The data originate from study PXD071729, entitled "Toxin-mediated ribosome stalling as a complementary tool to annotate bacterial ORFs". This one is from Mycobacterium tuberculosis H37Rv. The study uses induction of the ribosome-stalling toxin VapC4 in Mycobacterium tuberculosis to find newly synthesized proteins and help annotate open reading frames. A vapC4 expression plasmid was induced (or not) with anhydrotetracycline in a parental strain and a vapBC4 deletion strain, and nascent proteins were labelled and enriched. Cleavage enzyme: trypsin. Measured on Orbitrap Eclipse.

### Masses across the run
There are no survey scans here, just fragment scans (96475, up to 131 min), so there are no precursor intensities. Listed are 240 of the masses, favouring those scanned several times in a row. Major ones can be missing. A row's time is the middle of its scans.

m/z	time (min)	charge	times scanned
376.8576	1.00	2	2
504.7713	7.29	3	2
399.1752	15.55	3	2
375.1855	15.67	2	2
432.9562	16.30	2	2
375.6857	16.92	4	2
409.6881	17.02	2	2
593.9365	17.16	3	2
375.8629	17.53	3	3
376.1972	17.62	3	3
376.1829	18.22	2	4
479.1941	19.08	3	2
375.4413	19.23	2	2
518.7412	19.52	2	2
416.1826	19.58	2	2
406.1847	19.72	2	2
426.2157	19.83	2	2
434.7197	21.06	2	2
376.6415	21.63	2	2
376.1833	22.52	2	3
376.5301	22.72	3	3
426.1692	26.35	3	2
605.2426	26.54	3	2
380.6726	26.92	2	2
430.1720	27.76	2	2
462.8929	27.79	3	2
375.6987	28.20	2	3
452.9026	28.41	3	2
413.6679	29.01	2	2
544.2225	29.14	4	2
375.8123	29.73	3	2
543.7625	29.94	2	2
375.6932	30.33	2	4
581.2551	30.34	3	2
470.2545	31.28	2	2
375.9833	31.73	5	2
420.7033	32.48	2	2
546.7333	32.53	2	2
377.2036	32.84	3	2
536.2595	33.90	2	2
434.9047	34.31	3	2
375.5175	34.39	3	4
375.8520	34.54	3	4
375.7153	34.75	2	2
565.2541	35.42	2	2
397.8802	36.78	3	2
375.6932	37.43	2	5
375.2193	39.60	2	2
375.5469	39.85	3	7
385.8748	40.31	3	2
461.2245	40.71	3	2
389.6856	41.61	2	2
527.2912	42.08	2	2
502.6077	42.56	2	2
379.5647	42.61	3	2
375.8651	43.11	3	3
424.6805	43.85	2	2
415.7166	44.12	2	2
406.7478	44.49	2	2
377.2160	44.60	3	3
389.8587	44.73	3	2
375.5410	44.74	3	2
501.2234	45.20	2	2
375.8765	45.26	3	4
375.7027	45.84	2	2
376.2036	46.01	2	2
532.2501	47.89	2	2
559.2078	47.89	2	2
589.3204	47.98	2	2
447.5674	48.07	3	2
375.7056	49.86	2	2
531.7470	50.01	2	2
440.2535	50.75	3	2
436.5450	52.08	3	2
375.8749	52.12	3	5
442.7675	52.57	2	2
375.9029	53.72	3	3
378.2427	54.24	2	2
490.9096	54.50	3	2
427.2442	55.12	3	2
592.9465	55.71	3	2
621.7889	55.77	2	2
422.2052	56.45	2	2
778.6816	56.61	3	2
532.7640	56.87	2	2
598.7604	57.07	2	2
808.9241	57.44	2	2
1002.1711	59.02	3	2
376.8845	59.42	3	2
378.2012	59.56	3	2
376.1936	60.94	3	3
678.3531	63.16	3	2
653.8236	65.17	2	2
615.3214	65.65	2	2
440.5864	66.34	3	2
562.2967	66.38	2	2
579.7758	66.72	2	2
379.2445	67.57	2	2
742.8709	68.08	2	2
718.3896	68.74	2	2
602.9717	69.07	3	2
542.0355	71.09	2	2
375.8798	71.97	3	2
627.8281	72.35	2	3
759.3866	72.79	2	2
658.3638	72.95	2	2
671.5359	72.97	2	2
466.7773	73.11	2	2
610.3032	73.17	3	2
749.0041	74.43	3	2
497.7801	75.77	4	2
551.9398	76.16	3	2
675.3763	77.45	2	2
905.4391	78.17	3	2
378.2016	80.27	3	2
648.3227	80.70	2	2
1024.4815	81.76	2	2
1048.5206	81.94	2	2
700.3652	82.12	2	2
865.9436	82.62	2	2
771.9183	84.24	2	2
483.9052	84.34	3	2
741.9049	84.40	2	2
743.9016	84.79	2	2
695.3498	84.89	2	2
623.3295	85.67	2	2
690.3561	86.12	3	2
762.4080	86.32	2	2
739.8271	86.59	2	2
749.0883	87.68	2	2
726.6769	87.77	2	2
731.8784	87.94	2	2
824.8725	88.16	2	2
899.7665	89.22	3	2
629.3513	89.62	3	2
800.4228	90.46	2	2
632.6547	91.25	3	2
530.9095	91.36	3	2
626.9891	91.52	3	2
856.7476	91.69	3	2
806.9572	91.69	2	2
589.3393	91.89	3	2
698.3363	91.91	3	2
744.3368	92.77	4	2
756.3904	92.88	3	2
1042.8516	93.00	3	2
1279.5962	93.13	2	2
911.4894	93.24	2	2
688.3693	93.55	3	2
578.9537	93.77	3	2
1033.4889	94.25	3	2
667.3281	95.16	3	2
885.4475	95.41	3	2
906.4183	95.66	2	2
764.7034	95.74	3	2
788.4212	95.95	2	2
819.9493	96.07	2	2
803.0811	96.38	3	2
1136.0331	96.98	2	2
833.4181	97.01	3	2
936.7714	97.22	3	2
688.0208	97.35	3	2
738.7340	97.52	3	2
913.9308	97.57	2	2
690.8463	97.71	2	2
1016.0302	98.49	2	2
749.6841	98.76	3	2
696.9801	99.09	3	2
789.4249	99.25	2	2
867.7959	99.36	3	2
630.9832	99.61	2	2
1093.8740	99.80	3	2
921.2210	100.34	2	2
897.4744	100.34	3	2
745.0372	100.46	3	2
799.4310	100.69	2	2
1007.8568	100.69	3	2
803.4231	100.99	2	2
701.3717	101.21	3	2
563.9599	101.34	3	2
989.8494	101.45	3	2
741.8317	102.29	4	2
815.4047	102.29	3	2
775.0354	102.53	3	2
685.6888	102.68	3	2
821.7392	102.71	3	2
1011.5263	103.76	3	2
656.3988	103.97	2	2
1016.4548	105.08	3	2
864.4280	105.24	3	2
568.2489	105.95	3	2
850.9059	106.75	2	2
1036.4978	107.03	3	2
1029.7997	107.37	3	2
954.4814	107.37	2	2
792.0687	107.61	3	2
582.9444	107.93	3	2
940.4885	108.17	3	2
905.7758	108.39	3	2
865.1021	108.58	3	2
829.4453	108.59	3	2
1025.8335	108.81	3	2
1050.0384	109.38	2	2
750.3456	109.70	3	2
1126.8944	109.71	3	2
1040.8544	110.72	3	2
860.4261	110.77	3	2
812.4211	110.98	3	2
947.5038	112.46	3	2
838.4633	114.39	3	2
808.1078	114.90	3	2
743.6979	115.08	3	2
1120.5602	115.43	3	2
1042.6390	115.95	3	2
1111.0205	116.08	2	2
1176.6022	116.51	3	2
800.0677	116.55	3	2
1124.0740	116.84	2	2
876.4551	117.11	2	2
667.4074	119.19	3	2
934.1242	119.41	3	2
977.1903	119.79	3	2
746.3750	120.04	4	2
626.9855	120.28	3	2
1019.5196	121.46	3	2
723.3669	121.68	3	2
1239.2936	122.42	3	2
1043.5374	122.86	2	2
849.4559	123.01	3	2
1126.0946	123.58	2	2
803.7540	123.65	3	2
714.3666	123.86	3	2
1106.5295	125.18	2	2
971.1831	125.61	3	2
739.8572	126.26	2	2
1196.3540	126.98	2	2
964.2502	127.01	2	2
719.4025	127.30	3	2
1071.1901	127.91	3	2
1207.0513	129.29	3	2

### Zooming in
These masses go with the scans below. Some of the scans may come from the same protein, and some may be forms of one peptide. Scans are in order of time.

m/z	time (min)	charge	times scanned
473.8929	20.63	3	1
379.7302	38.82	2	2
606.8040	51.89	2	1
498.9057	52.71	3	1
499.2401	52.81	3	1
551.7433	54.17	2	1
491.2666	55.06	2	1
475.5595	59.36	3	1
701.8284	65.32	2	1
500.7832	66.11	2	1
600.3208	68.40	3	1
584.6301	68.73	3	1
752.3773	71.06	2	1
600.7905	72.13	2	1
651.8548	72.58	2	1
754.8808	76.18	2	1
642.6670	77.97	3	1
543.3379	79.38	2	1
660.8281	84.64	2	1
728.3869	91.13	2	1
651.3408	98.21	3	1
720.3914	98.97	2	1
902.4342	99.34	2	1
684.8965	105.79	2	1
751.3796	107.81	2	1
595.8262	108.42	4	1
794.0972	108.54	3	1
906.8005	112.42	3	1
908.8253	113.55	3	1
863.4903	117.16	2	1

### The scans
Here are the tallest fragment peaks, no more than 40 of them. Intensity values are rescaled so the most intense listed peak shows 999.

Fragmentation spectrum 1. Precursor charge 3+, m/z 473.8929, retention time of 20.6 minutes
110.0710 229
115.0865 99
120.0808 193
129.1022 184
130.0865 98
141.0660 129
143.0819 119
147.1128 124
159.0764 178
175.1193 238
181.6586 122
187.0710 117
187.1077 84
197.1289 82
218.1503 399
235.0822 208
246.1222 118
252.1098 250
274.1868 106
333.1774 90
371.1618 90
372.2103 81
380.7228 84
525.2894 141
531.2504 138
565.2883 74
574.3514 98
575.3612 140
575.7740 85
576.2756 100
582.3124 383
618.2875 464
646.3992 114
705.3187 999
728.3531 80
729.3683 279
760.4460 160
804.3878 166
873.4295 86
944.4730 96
Peak annotations: {"110.07": "Imm-H", "120.08": "Imm-F", "175.12": "y1+", "235.08": "b2-NH3+", "252.11": "b2+", "274.19": "y2+", "371.16": "b3-H2O+", "525.29": "y4+", "565.29": "y5-NH3+", "575.77": "y11-H2O++", "576.28": "y11-NH3++", "582.31": "y5+", "873.43": "y8+", "944.47": "y9+"}
Proposed sequence: NHHSAGSFGNHVR
Reliability: 99%
Protein: Decaprenylphosphoryl-beta-D-ribose oxidase (dprE1, P9WJF1)
Another precursor seems to contribute: AAVSSSGPDR (2+, m/z 473.73): b2+ 143.08, y5+ 531.25, y6+ 618.29, y7+ 705.32, y8+ 804.39

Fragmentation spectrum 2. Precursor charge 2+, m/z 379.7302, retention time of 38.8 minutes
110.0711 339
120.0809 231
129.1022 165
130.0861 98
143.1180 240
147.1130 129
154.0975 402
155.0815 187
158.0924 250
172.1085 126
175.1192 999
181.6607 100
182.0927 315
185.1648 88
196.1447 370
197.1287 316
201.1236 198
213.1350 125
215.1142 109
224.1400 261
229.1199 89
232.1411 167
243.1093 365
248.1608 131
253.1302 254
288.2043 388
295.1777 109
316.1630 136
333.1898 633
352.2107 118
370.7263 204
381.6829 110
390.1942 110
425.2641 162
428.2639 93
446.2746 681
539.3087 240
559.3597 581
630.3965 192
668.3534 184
Peak annotations: {"158.09": "y1-NH3+", "172.11": "a2+", "175.12": "y1+", "182.09": "b2-H2O+", "215.11": "y2-NH3+", "232.14": "y2+", "295.18": "b3-H2O+", "316.16": "y3-NH3+", "333.19": "y3+", "370.73": "precursor-H2O++", "428.26": "y4-H2O+", "446.27": "y4+", "559.36": "y5+", "630.40": "y6+"}
Proposed sequence: QALLTGR
Reliability: 99%
Protein: Possible arylsulfatase AtsD (Aryl-sulfate sulphohydrolase) (Arylsulphatase) (atsD, I6XVW9)

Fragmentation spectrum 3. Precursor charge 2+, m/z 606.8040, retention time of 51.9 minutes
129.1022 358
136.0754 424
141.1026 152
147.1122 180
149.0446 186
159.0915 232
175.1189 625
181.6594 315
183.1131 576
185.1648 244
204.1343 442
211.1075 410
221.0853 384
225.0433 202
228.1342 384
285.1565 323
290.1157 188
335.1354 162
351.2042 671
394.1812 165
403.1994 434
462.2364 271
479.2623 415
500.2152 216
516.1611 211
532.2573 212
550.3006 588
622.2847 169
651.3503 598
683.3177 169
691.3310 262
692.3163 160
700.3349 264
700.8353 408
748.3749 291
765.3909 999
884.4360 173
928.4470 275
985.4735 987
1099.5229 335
Peak annotations: {"129.10": "y1-H2O+", "136.08": "Imm-Y", "147.11": "y1+", "204.13": "y2+", "211.11": "b2-NH3+", "228.13": "b2+", "285.16": "b3+", "335.14": "int NGY", "351.20": "y3+", "462.24": "y4-NH3+", "479.26": "y4+", "550.30": "y5+", "651.35": "y6+", "748.37": "y7-NH3+", "765.39": "y7+", "928.45": "y8+", "985.47": "y9+", "1099.52": "y10+"}
Proposed sequence: LNGYNTAQFGK
Reliability: 99%
Protein: Possible arylsulfatase AtsD (Aryl-sulfate sulphohydrolase) (Arylsulphatase) (atsD, I6XVW9)

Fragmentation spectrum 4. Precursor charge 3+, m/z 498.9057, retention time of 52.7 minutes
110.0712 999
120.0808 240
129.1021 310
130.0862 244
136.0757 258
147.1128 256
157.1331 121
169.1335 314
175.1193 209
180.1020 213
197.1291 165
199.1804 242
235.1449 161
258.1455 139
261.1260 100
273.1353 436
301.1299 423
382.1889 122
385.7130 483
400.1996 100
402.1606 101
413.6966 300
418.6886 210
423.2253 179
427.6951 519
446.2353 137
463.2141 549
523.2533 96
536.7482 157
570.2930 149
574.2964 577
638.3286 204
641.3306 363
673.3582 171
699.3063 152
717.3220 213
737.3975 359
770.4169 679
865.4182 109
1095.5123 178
Peak annotations: {"110.07": "Imm-H", "120.08": "Imm-F", "129.10": "y1-H2O+", "130.09": "y1-NH3+", "136.08": "Imm-Y", "147.11": "y1+", "258.15": "y2-H2O+", "273.14": "a2+", "301.13": "b2+", "382.19": "b3-H2O+", "400.20": "b3+", "418.69": "b7-H2O++", "423.23": "y3+", "427.70": "b7++", "463.21": "b8++", "536.75": "b9++", "570.29": "y4+", "641.33": "y5+", "699.31": "b6-H2O+", "717.32": "b6+", "865.42": "y7+", "1095.51": "y9+"}
Proposed sequence: HYVTESHAFFEK
Reliability: 99%
Protein: Uncharacterized membrane protein Rv0364 (Rv0364, P9WP09)

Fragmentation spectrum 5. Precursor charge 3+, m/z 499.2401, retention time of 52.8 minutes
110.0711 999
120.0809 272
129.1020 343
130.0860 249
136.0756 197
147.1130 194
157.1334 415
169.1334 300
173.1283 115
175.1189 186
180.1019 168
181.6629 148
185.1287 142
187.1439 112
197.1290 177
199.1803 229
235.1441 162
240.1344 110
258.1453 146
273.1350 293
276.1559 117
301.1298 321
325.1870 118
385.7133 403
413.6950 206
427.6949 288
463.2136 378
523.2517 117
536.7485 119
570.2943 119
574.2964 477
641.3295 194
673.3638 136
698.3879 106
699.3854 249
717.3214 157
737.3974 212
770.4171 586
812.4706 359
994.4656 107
Peak annotations: {"110.07": "Imm-H", "120.08": "Imm-F", "129.10": "y1-H2O+", "130.09": "y1-NH3+", "136.08": "Imm-Y", "147.11": "y1+", "258.15": "y2-H2O+", "273.14": "a2+", "276.16": "y2+", "301.13": "b2+", "427.69": "b7++", "463.21": "b8++", "536.75": "b9++", "570.29": "y4+", "641.33": "y5+", "717.32": "b6+", "994.47": "y8+"}
Proposed sequence: HYVTESHAFFEK at M+1
Reliability: 99%
Protein: Uncharacterized membrane protein Rv0364 (Rv0364, P9WP09)

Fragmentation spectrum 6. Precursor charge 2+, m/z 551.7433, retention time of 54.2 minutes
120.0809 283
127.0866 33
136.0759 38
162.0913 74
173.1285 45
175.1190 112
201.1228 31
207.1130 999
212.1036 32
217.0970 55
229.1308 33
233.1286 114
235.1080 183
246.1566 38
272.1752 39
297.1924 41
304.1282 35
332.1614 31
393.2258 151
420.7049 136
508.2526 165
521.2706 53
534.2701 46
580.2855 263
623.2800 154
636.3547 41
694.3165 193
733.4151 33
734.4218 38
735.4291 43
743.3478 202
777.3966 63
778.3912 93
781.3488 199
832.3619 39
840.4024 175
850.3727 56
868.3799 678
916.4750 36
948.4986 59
Peak annotations: {"120.08": "Imm-F", "175.12": "y1+", "207.11": "a2+", "217.10": "b2-H2O+", "229.13": "y2-NH3+", "235.11": "b2+", "246.16": "y2+", "304.13": "b3-H2O+", "393.23": "y3+", "508.25": "y4+", "623.28": "y5+", "694.32": "y6+", "781.35": "y7+", "850.37": "y8-H2O+", "868.38": "y8+"}
Proposed sequence: SFSSADDFAR
Reliability: 99%
Protein: Transcriptional repressor NrdR (nrdR, P9WIZ1)

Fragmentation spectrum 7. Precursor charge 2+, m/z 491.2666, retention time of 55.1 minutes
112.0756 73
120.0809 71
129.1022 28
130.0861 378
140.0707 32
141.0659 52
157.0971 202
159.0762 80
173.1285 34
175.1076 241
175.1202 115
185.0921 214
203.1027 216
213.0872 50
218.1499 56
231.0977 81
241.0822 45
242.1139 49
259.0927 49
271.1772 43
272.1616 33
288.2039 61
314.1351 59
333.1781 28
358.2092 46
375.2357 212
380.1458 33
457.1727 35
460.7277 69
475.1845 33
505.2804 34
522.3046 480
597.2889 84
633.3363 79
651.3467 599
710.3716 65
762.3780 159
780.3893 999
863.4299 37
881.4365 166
Peak annotations: {"129.10": "y1-H2O+", "130.09": "y1-NH3+", "141.07": "b2-H2O+", "159.08": "b2+", "218.15": "y2+", "272.16": "b3+", "333.18": "y3+", "597.29": "y5+", "710.37": "y6+"}
Proposed sequence: TGLITYDAK
Reliability: 90%
Protein: Possible arylsulfatase AtsD (Aryl-sulfate sulphohydrolase) (Arylsulphatase) (atsD, I6XVW9)
Another precursor seems to contribute: TTEEFSIR (2+, m/z 491.75): y1+ 175.12, b2+ 203.10, y2+ 288.20, y3+ 375.24, y4+ 522.30, y5+ 651.35, y6+ 780.39, y7+ 881.44

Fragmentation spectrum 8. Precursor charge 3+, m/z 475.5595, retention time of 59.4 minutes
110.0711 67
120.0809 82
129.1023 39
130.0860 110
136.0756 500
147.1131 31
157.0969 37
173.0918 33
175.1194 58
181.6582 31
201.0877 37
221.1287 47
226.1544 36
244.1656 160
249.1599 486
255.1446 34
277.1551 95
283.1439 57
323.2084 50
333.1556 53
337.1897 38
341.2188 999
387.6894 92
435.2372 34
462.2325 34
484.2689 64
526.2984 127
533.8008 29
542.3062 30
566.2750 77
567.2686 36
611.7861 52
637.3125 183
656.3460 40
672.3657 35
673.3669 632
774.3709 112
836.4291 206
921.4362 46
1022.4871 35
Peak annotations: {"110.07": "Imm-H", "120.08": "Imm-F", "136.08": "Imm-Y", "175.12": "y1+", "255.14": "y2-NH3+", "387.69": "y6++", "435.24": "y3+", "566.28": "y4+", "567.27": "y9-H2O++", "611.79": "y10++", "637.31": "y5+", "774.37": "y6+", "921.44": "y7+", "1022.49": "y8+"}
Proposed sequence: TTAETFHAMYPR
Reliability: 99%
Protein: Decaprenylphosphoryl-beta-D-ribose oxidase (dprE1, P9WJF1)

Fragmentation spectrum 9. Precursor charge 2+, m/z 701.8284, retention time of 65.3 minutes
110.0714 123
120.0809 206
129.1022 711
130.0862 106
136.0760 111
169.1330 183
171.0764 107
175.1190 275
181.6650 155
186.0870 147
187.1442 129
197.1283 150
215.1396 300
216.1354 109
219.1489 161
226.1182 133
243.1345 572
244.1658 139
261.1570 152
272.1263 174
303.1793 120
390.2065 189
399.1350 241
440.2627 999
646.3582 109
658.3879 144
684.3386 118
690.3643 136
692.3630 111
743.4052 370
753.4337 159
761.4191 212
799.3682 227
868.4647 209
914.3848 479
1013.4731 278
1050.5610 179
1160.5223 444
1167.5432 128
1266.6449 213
Peak annotations: {"120.08": "Imm-F", "175.12": "y1+", "215.14": "a2+", "243.13": "b2+", "390.21": "b3+", "440.26": "y4+", "684.34": "y6+", "799.37": "y7+", "914.38": "y8+", "1013.47": "y9+", "1160.52": "y10+"}
Proposed sequence: IEFVDDEDPAPR
Reliability: 99%
Protein: RecBCD enzyme subunit RecD (recD, P9WHJ1)

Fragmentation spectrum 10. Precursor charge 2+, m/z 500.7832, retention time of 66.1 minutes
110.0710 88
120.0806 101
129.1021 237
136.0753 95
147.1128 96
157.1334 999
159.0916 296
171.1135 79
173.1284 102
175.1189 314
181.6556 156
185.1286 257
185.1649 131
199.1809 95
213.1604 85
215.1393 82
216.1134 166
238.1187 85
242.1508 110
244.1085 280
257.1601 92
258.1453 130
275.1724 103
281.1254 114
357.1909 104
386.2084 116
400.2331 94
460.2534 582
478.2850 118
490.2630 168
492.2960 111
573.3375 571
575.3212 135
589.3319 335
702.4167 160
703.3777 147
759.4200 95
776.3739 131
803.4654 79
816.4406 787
Peak annotations: {"129.10": "y1-H2O+", "147.11": "y1+", "157.13": "a2+", "159.09": "Imm-W", "171.11": "int LG", "185.13": "b2+", "216.11": "int GW-CO", "242.15": "b3+", "244.11": "int GW", "257.16": "y2-H2O+", "258.15": "y2-NH3+", "275.17": "y2+", "357.19": "int LGW", "386.21": "y3-NH3+", "460.25": "y4+", "573.34": "y5+", "759.42": "y6+", "816.44": "y7+"}
Proposed sequence: ALGWIGQQK
Reliability: 99%
Protein: Possible arylsulfatase AtsD (Aryl-sulfate sulphohydrolase) (Arylsulphatase) (atsD, I6XVW9)

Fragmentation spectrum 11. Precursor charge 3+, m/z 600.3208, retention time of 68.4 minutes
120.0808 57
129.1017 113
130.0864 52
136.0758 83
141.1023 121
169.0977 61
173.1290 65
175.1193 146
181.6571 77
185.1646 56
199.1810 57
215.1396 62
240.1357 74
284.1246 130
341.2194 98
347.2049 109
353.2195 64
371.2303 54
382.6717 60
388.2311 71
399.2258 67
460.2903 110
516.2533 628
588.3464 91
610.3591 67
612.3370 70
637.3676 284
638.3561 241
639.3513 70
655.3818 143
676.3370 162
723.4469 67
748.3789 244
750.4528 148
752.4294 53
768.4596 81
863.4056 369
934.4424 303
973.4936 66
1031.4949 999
Peak annotations: {"120.08": "b2-H2O++", "141.10": "int PA-CO", "169.10": "int PA", "175.12": "y1+", "215.14": "int LT", "240.14": "b2-NH3+", "284.12": "int PAD", "347.20": "y3+", "353.22": "int KEL-H2O", "371.23": "int KEL", "399.23": "int ELGV", "460.29": "y4+", "516.25": "y9++", "588.35": "y5+", "637.37": "b6-H2O+", "638.36": "b6-NH3+", "655.38": "b6+", "748.38": "y6+", "750.45": "b7-H2O+", "768.46": "b7+", "863.41": "y7+", "934.44": "y8+", "1031.49": "y9+"}
Proposed sequence: QKELGVIPADC(+57.02)QLTAR
Reliability: 99%
Protein: Possible arylsulfatase AtsD (Aryl-sulfate sulphohydrolase) (Arylsulphatase) (atsD, I6XVW9)

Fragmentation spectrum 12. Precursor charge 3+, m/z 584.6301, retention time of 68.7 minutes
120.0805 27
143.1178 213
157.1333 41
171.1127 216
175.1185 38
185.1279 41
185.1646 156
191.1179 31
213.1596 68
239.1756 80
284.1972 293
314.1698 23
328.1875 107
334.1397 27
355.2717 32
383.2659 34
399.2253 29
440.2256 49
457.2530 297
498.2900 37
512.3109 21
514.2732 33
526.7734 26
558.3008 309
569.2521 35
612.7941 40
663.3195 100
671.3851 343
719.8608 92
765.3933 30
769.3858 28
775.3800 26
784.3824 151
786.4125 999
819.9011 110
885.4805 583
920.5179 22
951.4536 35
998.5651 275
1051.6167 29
Peak annotations: {"157.13": "a2+", "175.12": "y1+", "185.13": "b2+", "314.17": "b3+", "526.77": "y8++", "569.25": "y4+", "612.79": "y10++", "663.32": "y11++", "719.86": "y12++", "775.38": "y13-H2O++", "784.38": "y13++", "819.90": "y14++"}
Proposed sequence: LAELTGDRDIVAYC(+57.02)R
Reliability: 90%
Protein: HTH-type transcriptional regulator Rv0324 (Rv0324, O08446)
Another precursor seems to contribute: AVLVDITPQGR (2+, m/z 584.84): b2+ 171.11, b3+ 284.20, b4+ 383.27, y4+ 457.25, b5+ 498.29, y5+ 558.30, y6+ 671.39, y7+ 786.41, y8+ 885.48, y9+ 998.57

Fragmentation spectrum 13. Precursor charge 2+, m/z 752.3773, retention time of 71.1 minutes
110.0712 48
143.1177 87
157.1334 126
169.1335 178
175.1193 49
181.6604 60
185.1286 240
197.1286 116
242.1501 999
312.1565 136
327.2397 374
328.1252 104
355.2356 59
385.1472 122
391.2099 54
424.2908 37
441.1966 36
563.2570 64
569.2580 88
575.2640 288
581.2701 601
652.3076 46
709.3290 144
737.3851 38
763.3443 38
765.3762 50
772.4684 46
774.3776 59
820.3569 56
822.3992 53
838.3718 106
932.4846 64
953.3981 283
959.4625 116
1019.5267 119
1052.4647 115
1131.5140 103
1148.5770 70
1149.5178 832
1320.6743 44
Peak annotations: {"110.07": "Imm-H", "157.13": "a2+", "169.13": "int PV-CO", "185.13": "b2+", "197.13": "int PV", "242.15": "b3+", "312.16": "int PVD", "327.24": "a4+", "328.13": "y3+", "355.24": "b4+", "385.15": "y4+", "391.21": "int PVGH", "441.20": "int PVDE", "563.26": "y6-H2O+", "569.26": "int PVDEGA", "575.26": "y12++", "581.27": "y6+", "652.31": "y7+", "709.33": "y8+", "820.36": "y9-H2O+", "838.37": "y9+", "953.40": "y10+", "1052.46": "y11+", "1131.51": "y12-H2O+", "1149.52": "y12+"}
Proposed sequence: LAGLPVDEGAPVGHGD
Reliability: 99%
Protein: HTH-type transcriptional regulator Rv0324 (Rv0324, O08446)

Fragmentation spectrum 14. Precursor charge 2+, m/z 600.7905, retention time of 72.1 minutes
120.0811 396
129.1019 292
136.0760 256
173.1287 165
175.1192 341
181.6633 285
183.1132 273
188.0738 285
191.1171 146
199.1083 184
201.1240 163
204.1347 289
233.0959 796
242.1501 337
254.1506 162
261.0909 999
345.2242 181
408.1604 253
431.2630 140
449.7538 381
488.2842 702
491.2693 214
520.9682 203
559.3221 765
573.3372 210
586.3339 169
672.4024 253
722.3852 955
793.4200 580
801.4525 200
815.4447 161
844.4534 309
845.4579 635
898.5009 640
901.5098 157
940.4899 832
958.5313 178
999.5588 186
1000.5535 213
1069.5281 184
Peak annotations: {"120.08": "Imm-F", "129.10": "y1-H2O+", "136.08": "Imm-Y", "204.13": "y2+", "233.10": "a2+", "261.09": "b2+", "408.16": "b3+", "431.26": "y5+", "488.28": "y6+", "559.32": "y7+", "722.39": "y8+", "793.42": "y9+", "940.49": "y10+", "1069.53": "y11+"}
Proposed sequence: MEFAYAGGGLGK
Reliability: 99%
Protein: Possible arylsulfatase AtsD (Aryl-sulfate sulphohydrolase) (Arylsulphatase) (atsD, I6XVW9)
Another precursor seems to contribute: VTTPEVLDVAR (2+, m/z 600.34): y1+ 175.12, b2+ 201.12, y3+ 345.22, y5+ 573.34, y6+ 672.40, y7+ 801.45, y8+ 898.50

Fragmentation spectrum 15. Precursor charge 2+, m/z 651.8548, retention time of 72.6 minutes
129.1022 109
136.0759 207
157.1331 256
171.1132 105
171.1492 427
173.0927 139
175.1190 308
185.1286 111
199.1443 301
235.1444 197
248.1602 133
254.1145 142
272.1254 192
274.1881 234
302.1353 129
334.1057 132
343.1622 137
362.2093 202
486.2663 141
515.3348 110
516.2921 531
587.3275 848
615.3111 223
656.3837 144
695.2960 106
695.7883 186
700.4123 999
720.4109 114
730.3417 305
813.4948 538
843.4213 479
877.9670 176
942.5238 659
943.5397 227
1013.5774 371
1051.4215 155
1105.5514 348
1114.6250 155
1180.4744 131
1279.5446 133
Peak annotations: {"157.13": "int LA-CO", "171.11": "int GL", "173.09": "int TA", "175.12": "y1+", "185.13": "int LA", "272.13": "b3-H2O+", "302.14": "int TAE", "343.16": "b4-H2O+", "516.29": "y5+", "587.33": "y6+", "700.41": "y7+", "813.49": "y8+", "1013.58": "y10+", "1114.63": "y11+"}
Proposed sequence: TSTAELLAGNGLR
Reliability: 99%
Protein: Possible arylsulfatase AtsD (Aryl-sulfate sulphohydrolase) (Arylsulphatase) (atsD, I6XVW9)

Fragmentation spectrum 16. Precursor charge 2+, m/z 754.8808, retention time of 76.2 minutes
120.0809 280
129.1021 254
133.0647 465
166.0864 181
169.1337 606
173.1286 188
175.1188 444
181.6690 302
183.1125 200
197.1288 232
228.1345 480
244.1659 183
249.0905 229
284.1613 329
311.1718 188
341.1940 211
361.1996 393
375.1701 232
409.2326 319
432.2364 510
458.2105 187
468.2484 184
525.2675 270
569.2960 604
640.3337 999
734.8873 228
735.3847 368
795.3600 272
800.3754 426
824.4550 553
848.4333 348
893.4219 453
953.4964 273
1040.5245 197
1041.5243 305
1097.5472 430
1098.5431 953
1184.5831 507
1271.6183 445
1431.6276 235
Peak annotations: {"129.10": "y1-H2O+", "183.11": "a2+", "284.16": "a3+", "341.19": "y3+", "468.25": "b5+", "525.27": "b6+", "800.38": "y7+", "1041.52": "y10+", "1098.54": "y11+"}
Proposed sequence: (-17.03)-QVTVGGAIAC(+57.02)DIHGK
Reliability: 90%
Protein: Decaprenylphosphoryl-beta-D-ribose oxidase (dprE1, P9WJF1)
Another precursor seems to contribute: AGVM(+15.99)TPVSAC(+57.02)SSGSEAIAHAWR (3+, m/z 754.35): y1+ 175.12, b3+ 228.13, y2+ 361.20, b4+ 375.17, y3+ 432.24, y4+ 569.30, y5+ 640.33, y7+ 824.46, y8+ 953.50, y9+ 1040.52, y10+ 1097.55, y11+ 1184.58, y12+ 1271.62

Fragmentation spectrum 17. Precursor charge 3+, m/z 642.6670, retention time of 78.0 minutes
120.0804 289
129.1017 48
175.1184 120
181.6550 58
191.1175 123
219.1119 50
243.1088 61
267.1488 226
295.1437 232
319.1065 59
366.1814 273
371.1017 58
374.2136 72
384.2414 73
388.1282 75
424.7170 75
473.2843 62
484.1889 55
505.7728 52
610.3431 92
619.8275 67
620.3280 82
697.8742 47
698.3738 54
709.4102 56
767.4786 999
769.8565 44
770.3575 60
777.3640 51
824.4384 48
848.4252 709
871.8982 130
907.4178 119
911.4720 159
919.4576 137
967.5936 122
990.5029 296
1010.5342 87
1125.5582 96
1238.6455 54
Peak annotations: {"120.08": "Imm-F", "175.12": "y1+", "191.12": "a2+", "219.11": "b2+", "374.21": "y3+", "473.28": "y4+", "505.77": "y9++", "610.34": "y5+", "619.83": "y11++", "620.33": "y11++ 13C", "697.87": "y13++", "698.37": "y13++ 13C", "709.41": "y6+", "824.44": "y7+", "911.47": "y8+", "919.46": "y17-NH3++", "1010.53": "y9+", "1125.56": "y10+", "1238.65": "y11+"}
Proposed sequence: AFNQAGVLDVSDVHVAQR
Reliability: 99%
Protein: RecBCD enzyme subunit RecD (recD, P9WHJ1)

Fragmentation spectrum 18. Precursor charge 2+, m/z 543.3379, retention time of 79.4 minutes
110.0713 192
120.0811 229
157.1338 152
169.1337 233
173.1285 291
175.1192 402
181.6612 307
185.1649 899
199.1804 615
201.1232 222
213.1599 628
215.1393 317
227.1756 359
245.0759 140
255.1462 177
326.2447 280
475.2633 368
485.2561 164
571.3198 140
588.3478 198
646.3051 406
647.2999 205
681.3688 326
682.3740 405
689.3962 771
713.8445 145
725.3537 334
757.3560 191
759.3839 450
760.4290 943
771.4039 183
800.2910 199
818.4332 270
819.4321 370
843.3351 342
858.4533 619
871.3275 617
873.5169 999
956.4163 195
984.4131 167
Peak annotations: {"175.12": "y1+", "185.16": "a2+", "213.16": "b2+", "326.24": "b3+", "475.26": "y5+", "571.32": "y6-NH3+", "588.35": "y6+", "689.40": "y7+", "760.43": "y8+", "873.52": "y9+"}
Proposed sequence: VLLATLTAGAR
Reliability: 99%
Protein: Putative acetyl-hydrolase LipR (lipR, P9WK85)

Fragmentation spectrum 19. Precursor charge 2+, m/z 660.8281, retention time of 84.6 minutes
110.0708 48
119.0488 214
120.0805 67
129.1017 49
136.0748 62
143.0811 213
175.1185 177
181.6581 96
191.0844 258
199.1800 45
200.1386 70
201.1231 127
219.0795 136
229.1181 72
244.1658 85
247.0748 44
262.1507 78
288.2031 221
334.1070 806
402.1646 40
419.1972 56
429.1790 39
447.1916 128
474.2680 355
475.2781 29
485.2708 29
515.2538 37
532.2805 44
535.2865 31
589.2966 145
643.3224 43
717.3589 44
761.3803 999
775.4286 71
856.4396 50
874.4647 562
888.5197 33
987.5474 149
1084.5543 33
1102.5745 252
Peak annotations: {"175.12": "y1+", "191.08": "a2+", "201.12": "int DL-CO", "219.08": "b2+", "229.12": "int DL", "247.07": "int MD", "288.20": "y2+", "334.11": "b3+", "419.20": "a4+", "429.18": "b4-H2O+", "447.19": "b4+", "474.27": "y4+", "485.27": "y9-H2O++", "589.30": "y5+", "761.38": "y7+", "874.46": "y8+", "987.55": "y9+", "1084.55": "y10-H2O+", "1102.57": "y10+"}
Proposed sequence: SMDLLTADGEIR
Reliability: 99%
Protein: Decaprenylphosphoryl-beta-D-ribose oxidase (dprE1, P9WJF1)

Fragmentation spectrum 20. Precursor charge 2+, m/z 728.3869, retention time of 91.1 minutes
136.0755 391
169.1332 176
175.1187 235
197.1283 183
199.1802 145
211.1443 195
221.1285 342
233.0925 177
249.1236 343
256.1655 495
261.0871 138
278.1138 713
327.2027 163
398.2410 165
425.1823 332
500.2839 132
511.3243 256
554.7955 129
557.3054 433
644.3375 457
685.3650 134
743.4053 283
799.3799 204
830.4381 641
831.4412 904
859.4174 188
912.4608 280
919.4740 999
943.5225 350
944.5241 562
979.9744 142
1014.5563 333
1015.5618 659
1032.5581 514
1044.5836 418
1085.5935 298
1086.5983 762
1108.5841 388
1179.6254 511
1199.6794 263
Peak annotations: {"136.08": "Imm-Y", "175.12": "y1+", "221.13": "a2+", "249.12": "b2+", "554.80": "y10++", "799.38": "y7+", "912.46": "y8+", "1044.58": "y10-CH4SO+", "1108.58": "y10+"}
Proposed sequence: TFVPVIAGVSYM(+15.99)R
Reliability: 90%
Protein: Uncharacterized membrane protein Rv0364 (Rv0364, P9WP09)
Another precursor seems to contribute: GVVIAAISVSGPIDR (2+, m/z 727.42): b3+ 256.17, y4+ 500.28, b6+ 511.32, y5+ 557.31, y6+ 644.34, y7+ 743.41, y8+ 830.44, y9+ 943.52, y10+ 1014.56, y11+ 1085.59

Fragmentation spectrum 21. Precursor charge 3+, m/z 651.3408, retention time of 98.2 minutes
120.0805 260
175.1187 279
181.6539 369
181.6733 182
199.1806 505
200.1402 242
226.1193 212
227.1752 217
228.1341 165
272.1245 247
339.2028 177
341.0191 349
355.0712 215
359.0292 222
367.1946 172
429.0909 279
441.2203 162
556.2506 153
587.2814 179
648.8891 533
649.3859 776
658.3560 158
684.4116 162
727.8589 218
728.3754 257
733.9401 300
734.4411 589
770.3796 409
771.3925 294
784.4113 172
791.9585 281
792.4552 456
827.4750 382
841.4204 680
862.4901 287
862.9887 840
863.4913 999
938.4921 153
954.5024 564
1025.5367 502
Peak annotations: {"175.12": "y1+", "272.12": "b3+", "367.19": "b4-H2O+", "441.22": "y3+", "556.25": "y4+", "727.86": "y14++", "770.38": "y6+", "784.41": "y15++", "841.42": "y7+", "954.50": "y8+", "1025.54": "y9+"}
Proposed sequence: EAALLGASDVALATLDEHR
Reliability: 99%
Protein: RecBCD enzyme subunit RecD (recD, P9WHJ1)

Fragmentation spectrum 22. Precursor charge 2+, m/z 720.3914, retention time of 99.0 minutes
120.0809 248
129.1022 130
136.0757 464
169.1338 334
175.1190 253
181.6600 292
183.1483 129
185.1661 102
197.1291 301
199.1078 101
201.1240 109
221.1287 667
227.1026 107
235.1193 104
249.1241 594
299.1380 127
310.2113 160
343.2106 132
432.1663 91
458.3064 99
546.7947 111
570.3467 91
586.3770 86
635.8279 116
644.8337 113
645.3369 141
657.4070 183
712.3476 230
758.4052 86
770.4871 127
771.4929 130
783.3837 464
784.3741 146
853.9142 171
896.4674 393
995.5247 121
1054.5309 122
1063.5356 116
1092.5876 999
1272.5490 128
Against scan 20, this peptide measures about 15.99 Da lighter. Recurring here: that scan's b2+ and y1+. Shifted by that mass, divided by the ion's charge: that scan's y7+ to 783.38, y8+ to 896.47, y10+ to 1092.59, y10++ to 546.79.
Peak annotations: {"120.08": "Imm-F", "136.08": "Imm-Y", "169.13": "int VP-CO", "175.12": "y1+", "197.13": "int VP", "221.13": "a2+", "249.12": "b2+", "310.21": "int PVI", "546.79": "y10++", "712.35": "y6+", "783.38": "y7+", "896.47": "y8+", "1092.59": "y10+"}
Proposed sequence: TFVPVIAGVSYMR
Reliability: 99%
Protein: Uncharacterized membrane protein Rv0364 (Rv0364, P9WP09)

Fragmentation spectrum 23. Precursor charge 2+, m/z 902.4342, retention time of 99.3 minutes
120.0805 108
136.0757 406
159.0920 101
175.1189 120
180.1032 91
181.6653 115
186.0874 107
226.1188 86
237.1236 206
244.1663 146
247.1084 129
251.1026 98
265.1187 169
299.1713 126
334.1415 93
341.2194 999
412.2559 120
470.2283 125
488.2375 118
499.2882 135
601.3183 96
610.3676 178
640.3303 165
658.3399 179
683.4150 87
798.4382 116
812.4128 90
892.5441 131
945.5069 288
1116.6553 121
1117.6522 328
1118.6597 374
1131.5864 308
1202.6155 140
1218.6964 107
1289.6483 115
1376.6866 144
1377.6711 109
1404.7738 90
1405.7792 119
Peak annotations: {"120.08": "Imm-F", "136.08": "Imm-Y", "159.09": "Imm-W", "237.12": "a2+", "244.17": "y2+", "247.11": "b2-H2O+", "251.10": "int YS", "265.12": "b2+", "334.14": "int FDA", "341.22": "y3+", "412.26": "y4+", "499.29": "y5+", "683.42": "y7+", "798.44": "y8+", "945.51": "y9+", "1131.59": "y10+", "1202.62": "y11+", "1289.65": "y12+", "1376.69": "y13+"}
Proposed sequence: YTYSSAWFDAISAPPK
Reliability: 99%
Protein: Decaprenylphosphoryl-beta-D-ribose oxidase (dprE1, P9WJF1)

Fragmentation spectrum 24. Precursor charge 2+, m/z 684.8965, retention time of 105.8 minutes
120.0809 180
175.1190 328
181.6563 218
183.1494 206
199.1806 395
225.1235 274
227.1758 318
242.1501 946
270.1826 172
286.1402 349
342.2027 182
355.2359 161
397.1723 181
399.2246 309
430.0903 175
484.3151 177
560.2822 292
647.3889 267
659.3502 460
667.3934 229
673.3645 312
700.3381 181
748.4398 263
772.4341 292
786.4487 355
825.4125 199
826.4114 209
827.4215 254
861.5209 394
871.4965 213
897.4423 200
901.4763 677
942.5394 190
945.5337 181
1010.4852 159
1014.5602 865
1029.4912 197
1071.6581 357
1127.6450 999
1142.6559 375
Peak annotations: {"175.12": "y1+", "225.12": "b2-NH3+", "242.15": "b2+", "342.20": "int ILD", "355.24": "b3+", "560.28": "y5+", "673.36": "y6+", "786.45": "y7+", "901.48": "y8+", "1014.56": "y9+", "1127.65": "y10+"}
Proposed sequence: LQILDLLAQGER
Reliability: 99%
Protein: HTH-type transcriptional regulator Rv0324 (Rv0324, O08446)
Another precursor seems to contribute: IISLAVLGLDAAGR (2+, m/z 684.91): b2+ 227.18, y7+ 659.35, y8+ 772.43, y9+ 871.50, y10+ 942.54, y12+ 1142.66

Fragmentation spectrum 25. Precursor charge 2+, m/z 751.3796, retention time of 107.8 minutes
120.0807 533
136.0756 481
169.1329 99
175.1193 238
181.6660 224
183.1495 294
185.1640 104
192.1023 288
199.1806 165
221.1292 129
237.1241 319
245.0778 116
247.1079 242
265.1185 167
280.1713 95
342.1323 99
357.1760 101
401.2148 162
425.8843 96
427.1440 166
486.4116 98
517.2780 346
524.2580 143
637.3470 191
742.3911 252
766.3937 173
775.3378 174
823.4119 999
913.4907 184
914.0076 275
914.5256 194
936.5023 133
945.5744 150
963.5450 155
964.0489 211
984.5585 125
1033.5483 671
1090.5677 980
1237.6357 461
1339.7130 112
Peak annotations: {"120.08": "Imm-F", "136.08": "Imm-Y", "175.12": "y1+", "237.12": "a2+", "247.11": "b2-H2O+", "265.12": "b2+", "517.28": "y8++", "524.26": "y3+", "637.35": "y4+", "766.39": "y5+", "823.41": "y6+", "936.50": "y7+", "1033.55": "y8+", "1090.57": "y9+", "1237.64": "y10+"}
Proposed sequence: YTFGPIGELWYR
Reliability: 99%
Protein: Decaprenylphosphoryl-beta-D-ribose oxidase (dprE1, P9WJF1)

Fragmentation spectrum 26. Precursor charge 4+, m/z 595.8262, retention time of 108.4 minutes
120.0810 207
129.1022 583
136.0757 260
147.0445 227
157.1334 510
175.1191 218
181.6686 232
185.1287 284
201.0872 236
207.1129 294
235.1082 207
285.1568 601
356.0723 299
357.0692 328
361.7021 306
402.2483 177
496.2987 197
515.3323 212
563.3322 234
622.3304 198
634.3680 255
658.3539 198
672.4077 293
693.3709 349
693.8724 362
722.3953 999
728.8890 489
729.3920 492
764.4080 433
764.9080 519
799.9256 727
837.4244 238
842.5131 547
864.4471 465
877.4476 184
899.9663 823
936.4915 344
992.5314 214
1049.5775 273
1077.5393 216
Peak annotations: {"129.10": "a2+", "157.13": "int LA-CO", "175.12": "y1+", "185.13": "int LA", "201.09": "int AE", "285.16": "b3+", "361.70": "y6++", "496.30": "y4+", "622.33": "y11++", "693.37": "y13++", "693.87": "y13++ 13C", "722.40": "y6+", "728.89": "y14++", "729.39": "y14++ 13C", "764.41": "y15++", "764.91": "y15++ 13C", "799.93": "y16++", "837.42": "y7+", "864.45": "y17++", "899.97": "y18++", "936.49": "y8+", "1049.58": "y9+"}
Proposed sequence: GVQLAIAEAAAAAGHLVDPEHAIR
Reliability: 99%
Protein: Possible arylsulfatase AtsD (Aryl-sulfate sulphohydrolase) (Arylsulphatase) (atsD, I6XVW9)

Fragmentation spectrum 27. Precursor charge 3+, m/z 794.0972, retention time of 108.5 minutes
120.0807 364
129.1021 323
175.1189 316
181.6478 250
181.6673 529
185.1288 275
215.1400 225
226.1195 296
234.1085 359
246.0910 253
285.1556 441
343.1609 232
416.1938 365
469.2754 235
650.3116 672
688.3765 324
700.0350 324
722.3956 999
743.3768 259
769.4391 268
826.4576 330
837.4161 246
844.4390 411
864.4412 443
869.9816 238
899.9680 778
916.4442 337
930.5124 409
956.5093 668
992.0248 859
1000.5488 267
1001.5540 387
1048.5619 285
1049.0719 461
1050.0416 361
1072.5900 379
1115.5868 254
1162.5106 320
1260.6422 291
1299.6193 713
The same neutral mass as scan 26, in a different charge state and at about the same time. The peaks in common include scan 26's b3+, y1+, y6+, y7+, y17++ and y18++.
Peak annotations: {"129.10": "a2+", "175.12": "y1+", "285.16": "b3+", "343.16": "int AEAA", "469.28": "b5+", "722.40": "y6+", "837.42": "y7+", "864.44": "y17++", "899.97": "y18++", "956.51": "y19++", "992.02": "y20++", "1048.56": "y21++", "1049.07": "y21++ 13C"}
Proposed sequence: GVQLAIAEAAAAAGHLVDPEHAIR
Reliability: 90%
Protein: Possible arylsulfatase AtsD (Aryl-sulfate sulphohydrolase) (Arylsulphatase) (atsD, I6XVW9)

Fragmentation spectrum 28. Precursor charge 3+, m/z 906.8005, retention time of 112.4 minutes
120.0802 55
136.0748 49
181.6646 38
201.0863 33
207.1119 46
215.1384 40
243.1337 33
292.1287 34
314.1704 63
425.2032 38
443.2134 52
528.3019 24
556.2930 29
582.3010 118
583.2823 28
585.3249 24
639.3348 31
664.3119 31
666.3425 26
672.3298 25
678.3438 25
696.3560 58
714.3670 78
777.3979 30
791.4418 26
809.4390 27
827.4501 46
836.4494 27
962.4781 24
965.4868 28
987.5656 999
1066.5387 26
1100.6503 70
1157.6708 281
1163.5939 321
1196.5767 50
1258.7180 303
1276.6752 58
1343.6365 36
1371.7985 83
Peak annotations: {"120.08": "Imm-F", "136.07": "Imm-Y", "207.11": "a2+", "292.13": "b3+", "582.30": "y10++", "664.31": "b7+", "666.34": "y5+", "777.40": "b8+", "836.45": "y7+", "965.49": "y8+", "1066.54": "y9+", "1163.59": "y10+", "1196.58": "b11+", "1276.68": "y11+", "1343.64": "b12+"}
Proposed sequence: AYGPAGFLQYQFVIPTEAVDEFKK
Reliability: 90%
Protein: Decaprenylphosphoryl-beta-D-ribose oxidase (dprE1, P9WJF1)
Another precursor seems to contribute: ELAELTGIPVVTTLMAR (2+, m/z 907.51): b2+ 243.13, b3+ 314.17, b4+ 443.21, b5+ 556.29, b7+ 714.37, y7+ 791.44, b8+ 827.45, y9+ 987.57, y10+ 1100.65, y11+ 1157.67, y12+ 1258.72, y13+ 1371.80

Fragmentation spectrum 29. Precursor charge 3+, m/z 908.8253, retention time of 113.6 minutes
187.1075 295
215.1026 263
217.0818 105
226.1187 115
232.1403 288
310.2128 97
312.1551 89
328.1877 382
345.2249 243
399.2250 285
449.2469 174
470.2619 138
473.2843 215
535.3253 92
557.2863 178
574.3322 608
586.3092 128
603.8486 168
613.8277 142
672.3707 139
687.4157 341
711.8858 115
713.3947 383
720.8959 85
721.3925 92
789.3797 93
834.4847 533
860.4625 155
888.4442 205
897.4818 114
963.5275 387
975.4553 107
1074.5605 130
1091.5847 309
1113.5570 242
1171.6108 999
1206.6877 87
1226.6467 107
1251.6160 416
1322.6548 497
Peak annotations: {"217.08": "b2+", "312.16": "int PDV", "557.29": "b10++", "586.31": "y11++", "613.83": "b11++", "672.37": "int PLKFDA", "711.89": "b13-H2O++", "713.39": "y7+", "720.90": "b13++", "721.39": "b13++ 13C", "860.46": "y8+", "888.44": "b8+", "1074.56": "y10+", "1113.56": "b10+", "1171.61": "y11+", "1226.65": "b11+"}
Proposed sequence: SEPLKFDAPQLLTLPDVFPNGLANK
Reliability: 90%
Protein: Decaprenylphosphoryl-beta-D-ribose oxidase (dprE1, P9WJF1)
Another precursor seems to contribute: DVLAAGDFWGGAGSVAC(+57.02)QEFITQLGR (3+, m/z 909.11): b2+ 215.10, y2+ 232.14, b3+ 328.19, y3+ 345.22, b4+ 399.23, b5+ 470.26, y4+ 473.28, y5+ 574.33, y6+ 687.42, b8+ 789.38, y7+ 834.48, y8+ 963.53, b9+ 975.46, y9+ 1091.58, y10+ 1251.62, y11+ 1322.65

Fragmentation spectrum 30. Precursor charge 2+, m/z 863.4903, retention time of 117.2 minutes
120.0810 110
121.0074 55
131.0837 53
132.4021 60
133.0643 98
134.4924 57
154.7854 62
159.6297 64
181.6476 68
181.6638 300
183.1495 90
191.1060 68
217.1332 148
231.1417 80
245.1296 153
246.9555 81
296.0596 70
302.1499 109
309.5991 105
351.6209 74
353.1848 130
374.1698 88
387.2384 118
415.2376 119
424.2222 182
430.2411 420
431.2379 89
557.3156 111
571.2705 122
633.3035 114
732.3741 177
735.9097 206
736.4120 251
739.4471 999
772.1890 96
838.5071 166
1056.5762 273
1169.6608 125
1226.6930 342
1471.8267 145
Peak annotations: {"120.08": "Imm-F", "217.13": "int PF-CO", "245.13": "int PF", "302.15": "int PFG", "415.24": "int LPFG", "430.24": "y4+", "557.32": "b6+", "633.30": "int PFGLW(+31.99)", "732.37": "int PFGLW(+31.99)V", "735.91": "y13++", "736.41": "y13++ 13C", "739.45": "y7+", "838.51": "y8+", "1056.58": "y9+", "1169.66": "y10+", "1226.69": "y11+"}
Proposed sequence: AALPFGLW(+31.99)VPVLPGTR
Reliability: 40%
Other candidates: something else - 60%
Protein: Decaprenylphosphoryl-beta-D-ribose oxidase (dprE1, P9WJF1), if the peptide is right

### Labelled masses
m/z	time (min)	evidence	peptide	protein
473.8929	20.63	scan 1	NHHSAGSFGNHVR	dprE1
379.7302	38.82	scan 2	QALLTGR	atsD
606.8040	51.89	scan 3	LNGYNTAQFGK	atsD
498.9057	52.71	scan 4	HYVTESHAFFEK	Rv0364
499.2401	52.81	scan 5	HYVTESHAFFEK at M+1	Rv0364
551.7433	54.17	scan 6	SFSSADDFAR	nrdR
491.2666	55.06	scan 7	TGLITYDAK	atsD
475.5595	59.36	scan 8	TTAETFHAMYPR	dprE1
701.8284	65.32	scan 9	IEFVDDEDPAPR	recD
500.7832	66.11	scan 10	ALGWIGQQK	atsD
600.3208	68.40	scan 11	QKELGVIPADC(+57.02)QLTAR	atsD
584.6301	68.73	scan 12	LAELTGDRDIVAYC(+57.02)R	Rv0324
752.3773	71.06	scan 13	LAGLPVDEGAPVGHGD	Rv0324
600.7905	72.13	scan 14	MEFAYAGGGLGK	atsD
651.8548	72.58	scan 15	TSTAELLAGNGLR	atsD
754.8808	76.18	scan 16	(-17.03)-QVTVGGAIAC(+57.02)DIHGK	dprE1
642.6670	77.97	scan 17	AFNQAGVLDVSDVHVAQR	recD
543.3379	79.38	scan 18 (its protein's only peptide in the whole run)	VLLATLTAGAR	lipR (rests on one peptide)
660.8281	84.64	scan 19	SMDLLTADGEIR	dprE1
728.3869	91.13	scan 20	TFVPVIAGVSYM(+15.99)R	Rv0364
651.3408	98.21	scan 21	EAALLGASDVALATLDEHR	recD
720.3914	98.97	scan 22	TFVPVIAGVSYMR	Rv0364
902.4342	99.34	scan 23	YTYSSAWFDAISAPPK	dprE1
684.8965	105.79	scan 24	LQILDLLAQGER	Rv0324
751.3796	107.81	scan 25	YTFGPIGELWYR	dprE1
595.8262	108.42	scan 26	GVQLAIAEAAAAAGHLVDPEHAIR	atsD
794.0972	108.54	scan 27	GVQLAIAEAAAAAGHLVDPEHAIR	atsD
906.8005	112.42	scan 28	AYGPAGFLQYQFVIPTEAVDEFKK	dprE1
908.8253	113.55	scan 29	SEPLKFDAPQLLTLPDVFPNGLANK	dprE1
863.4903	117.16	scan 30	AALPFGLW(+31.99)VPVLPGTR (only a guess)	dprE1, if the peptide is right

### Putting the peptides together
- Scans 1, 8, 16, 19, 23, 25, 28 and 29: 8 peptides of Decaprenylphosphoryl-beta-D-ribose oxidase (dprE1, P9WJF1). These scans cover residues 120-159, 224-239, 262-298, 326-349 and 422-433 of its 461 residues. Scan 30 may belong here too.
- Scans 2, 3, 7, 10, 11, 14, 15, 26 and 27: 8 peptides of Possible arylsulfatase AtsD (Aryl-sulfate sulphohydrolase) (Arylsulphatase) (atsD, I6XVW9). These scans cover residues 16-24, 67-79, 94-100, 137-147, 217-225, 275-290, 688-699 and 758-781 of its 787 residues.
- Scans 4, 5, 20 and 22: 2 peptides of Uncharacterized membrane protein Rv0364 (Rv0364, P9WP09). These scans cover residues 110-121 and 138-150 of its 227 residues.
- Scans 9, 17 and 21: 3 peptides of RecBCD enzyme subunit RecD (recD, P9WHJ1). These scans cover residues 18-35, 364-375 and 389-407 of its 575 residues.
- Scans 12, 13 and 24: 3 peptides of HTH-type transcriptional regulator Rv0324 (Rv0324, O08446). These scans cover residues 28-39, 164-178 and 211-226 of its 226 residues.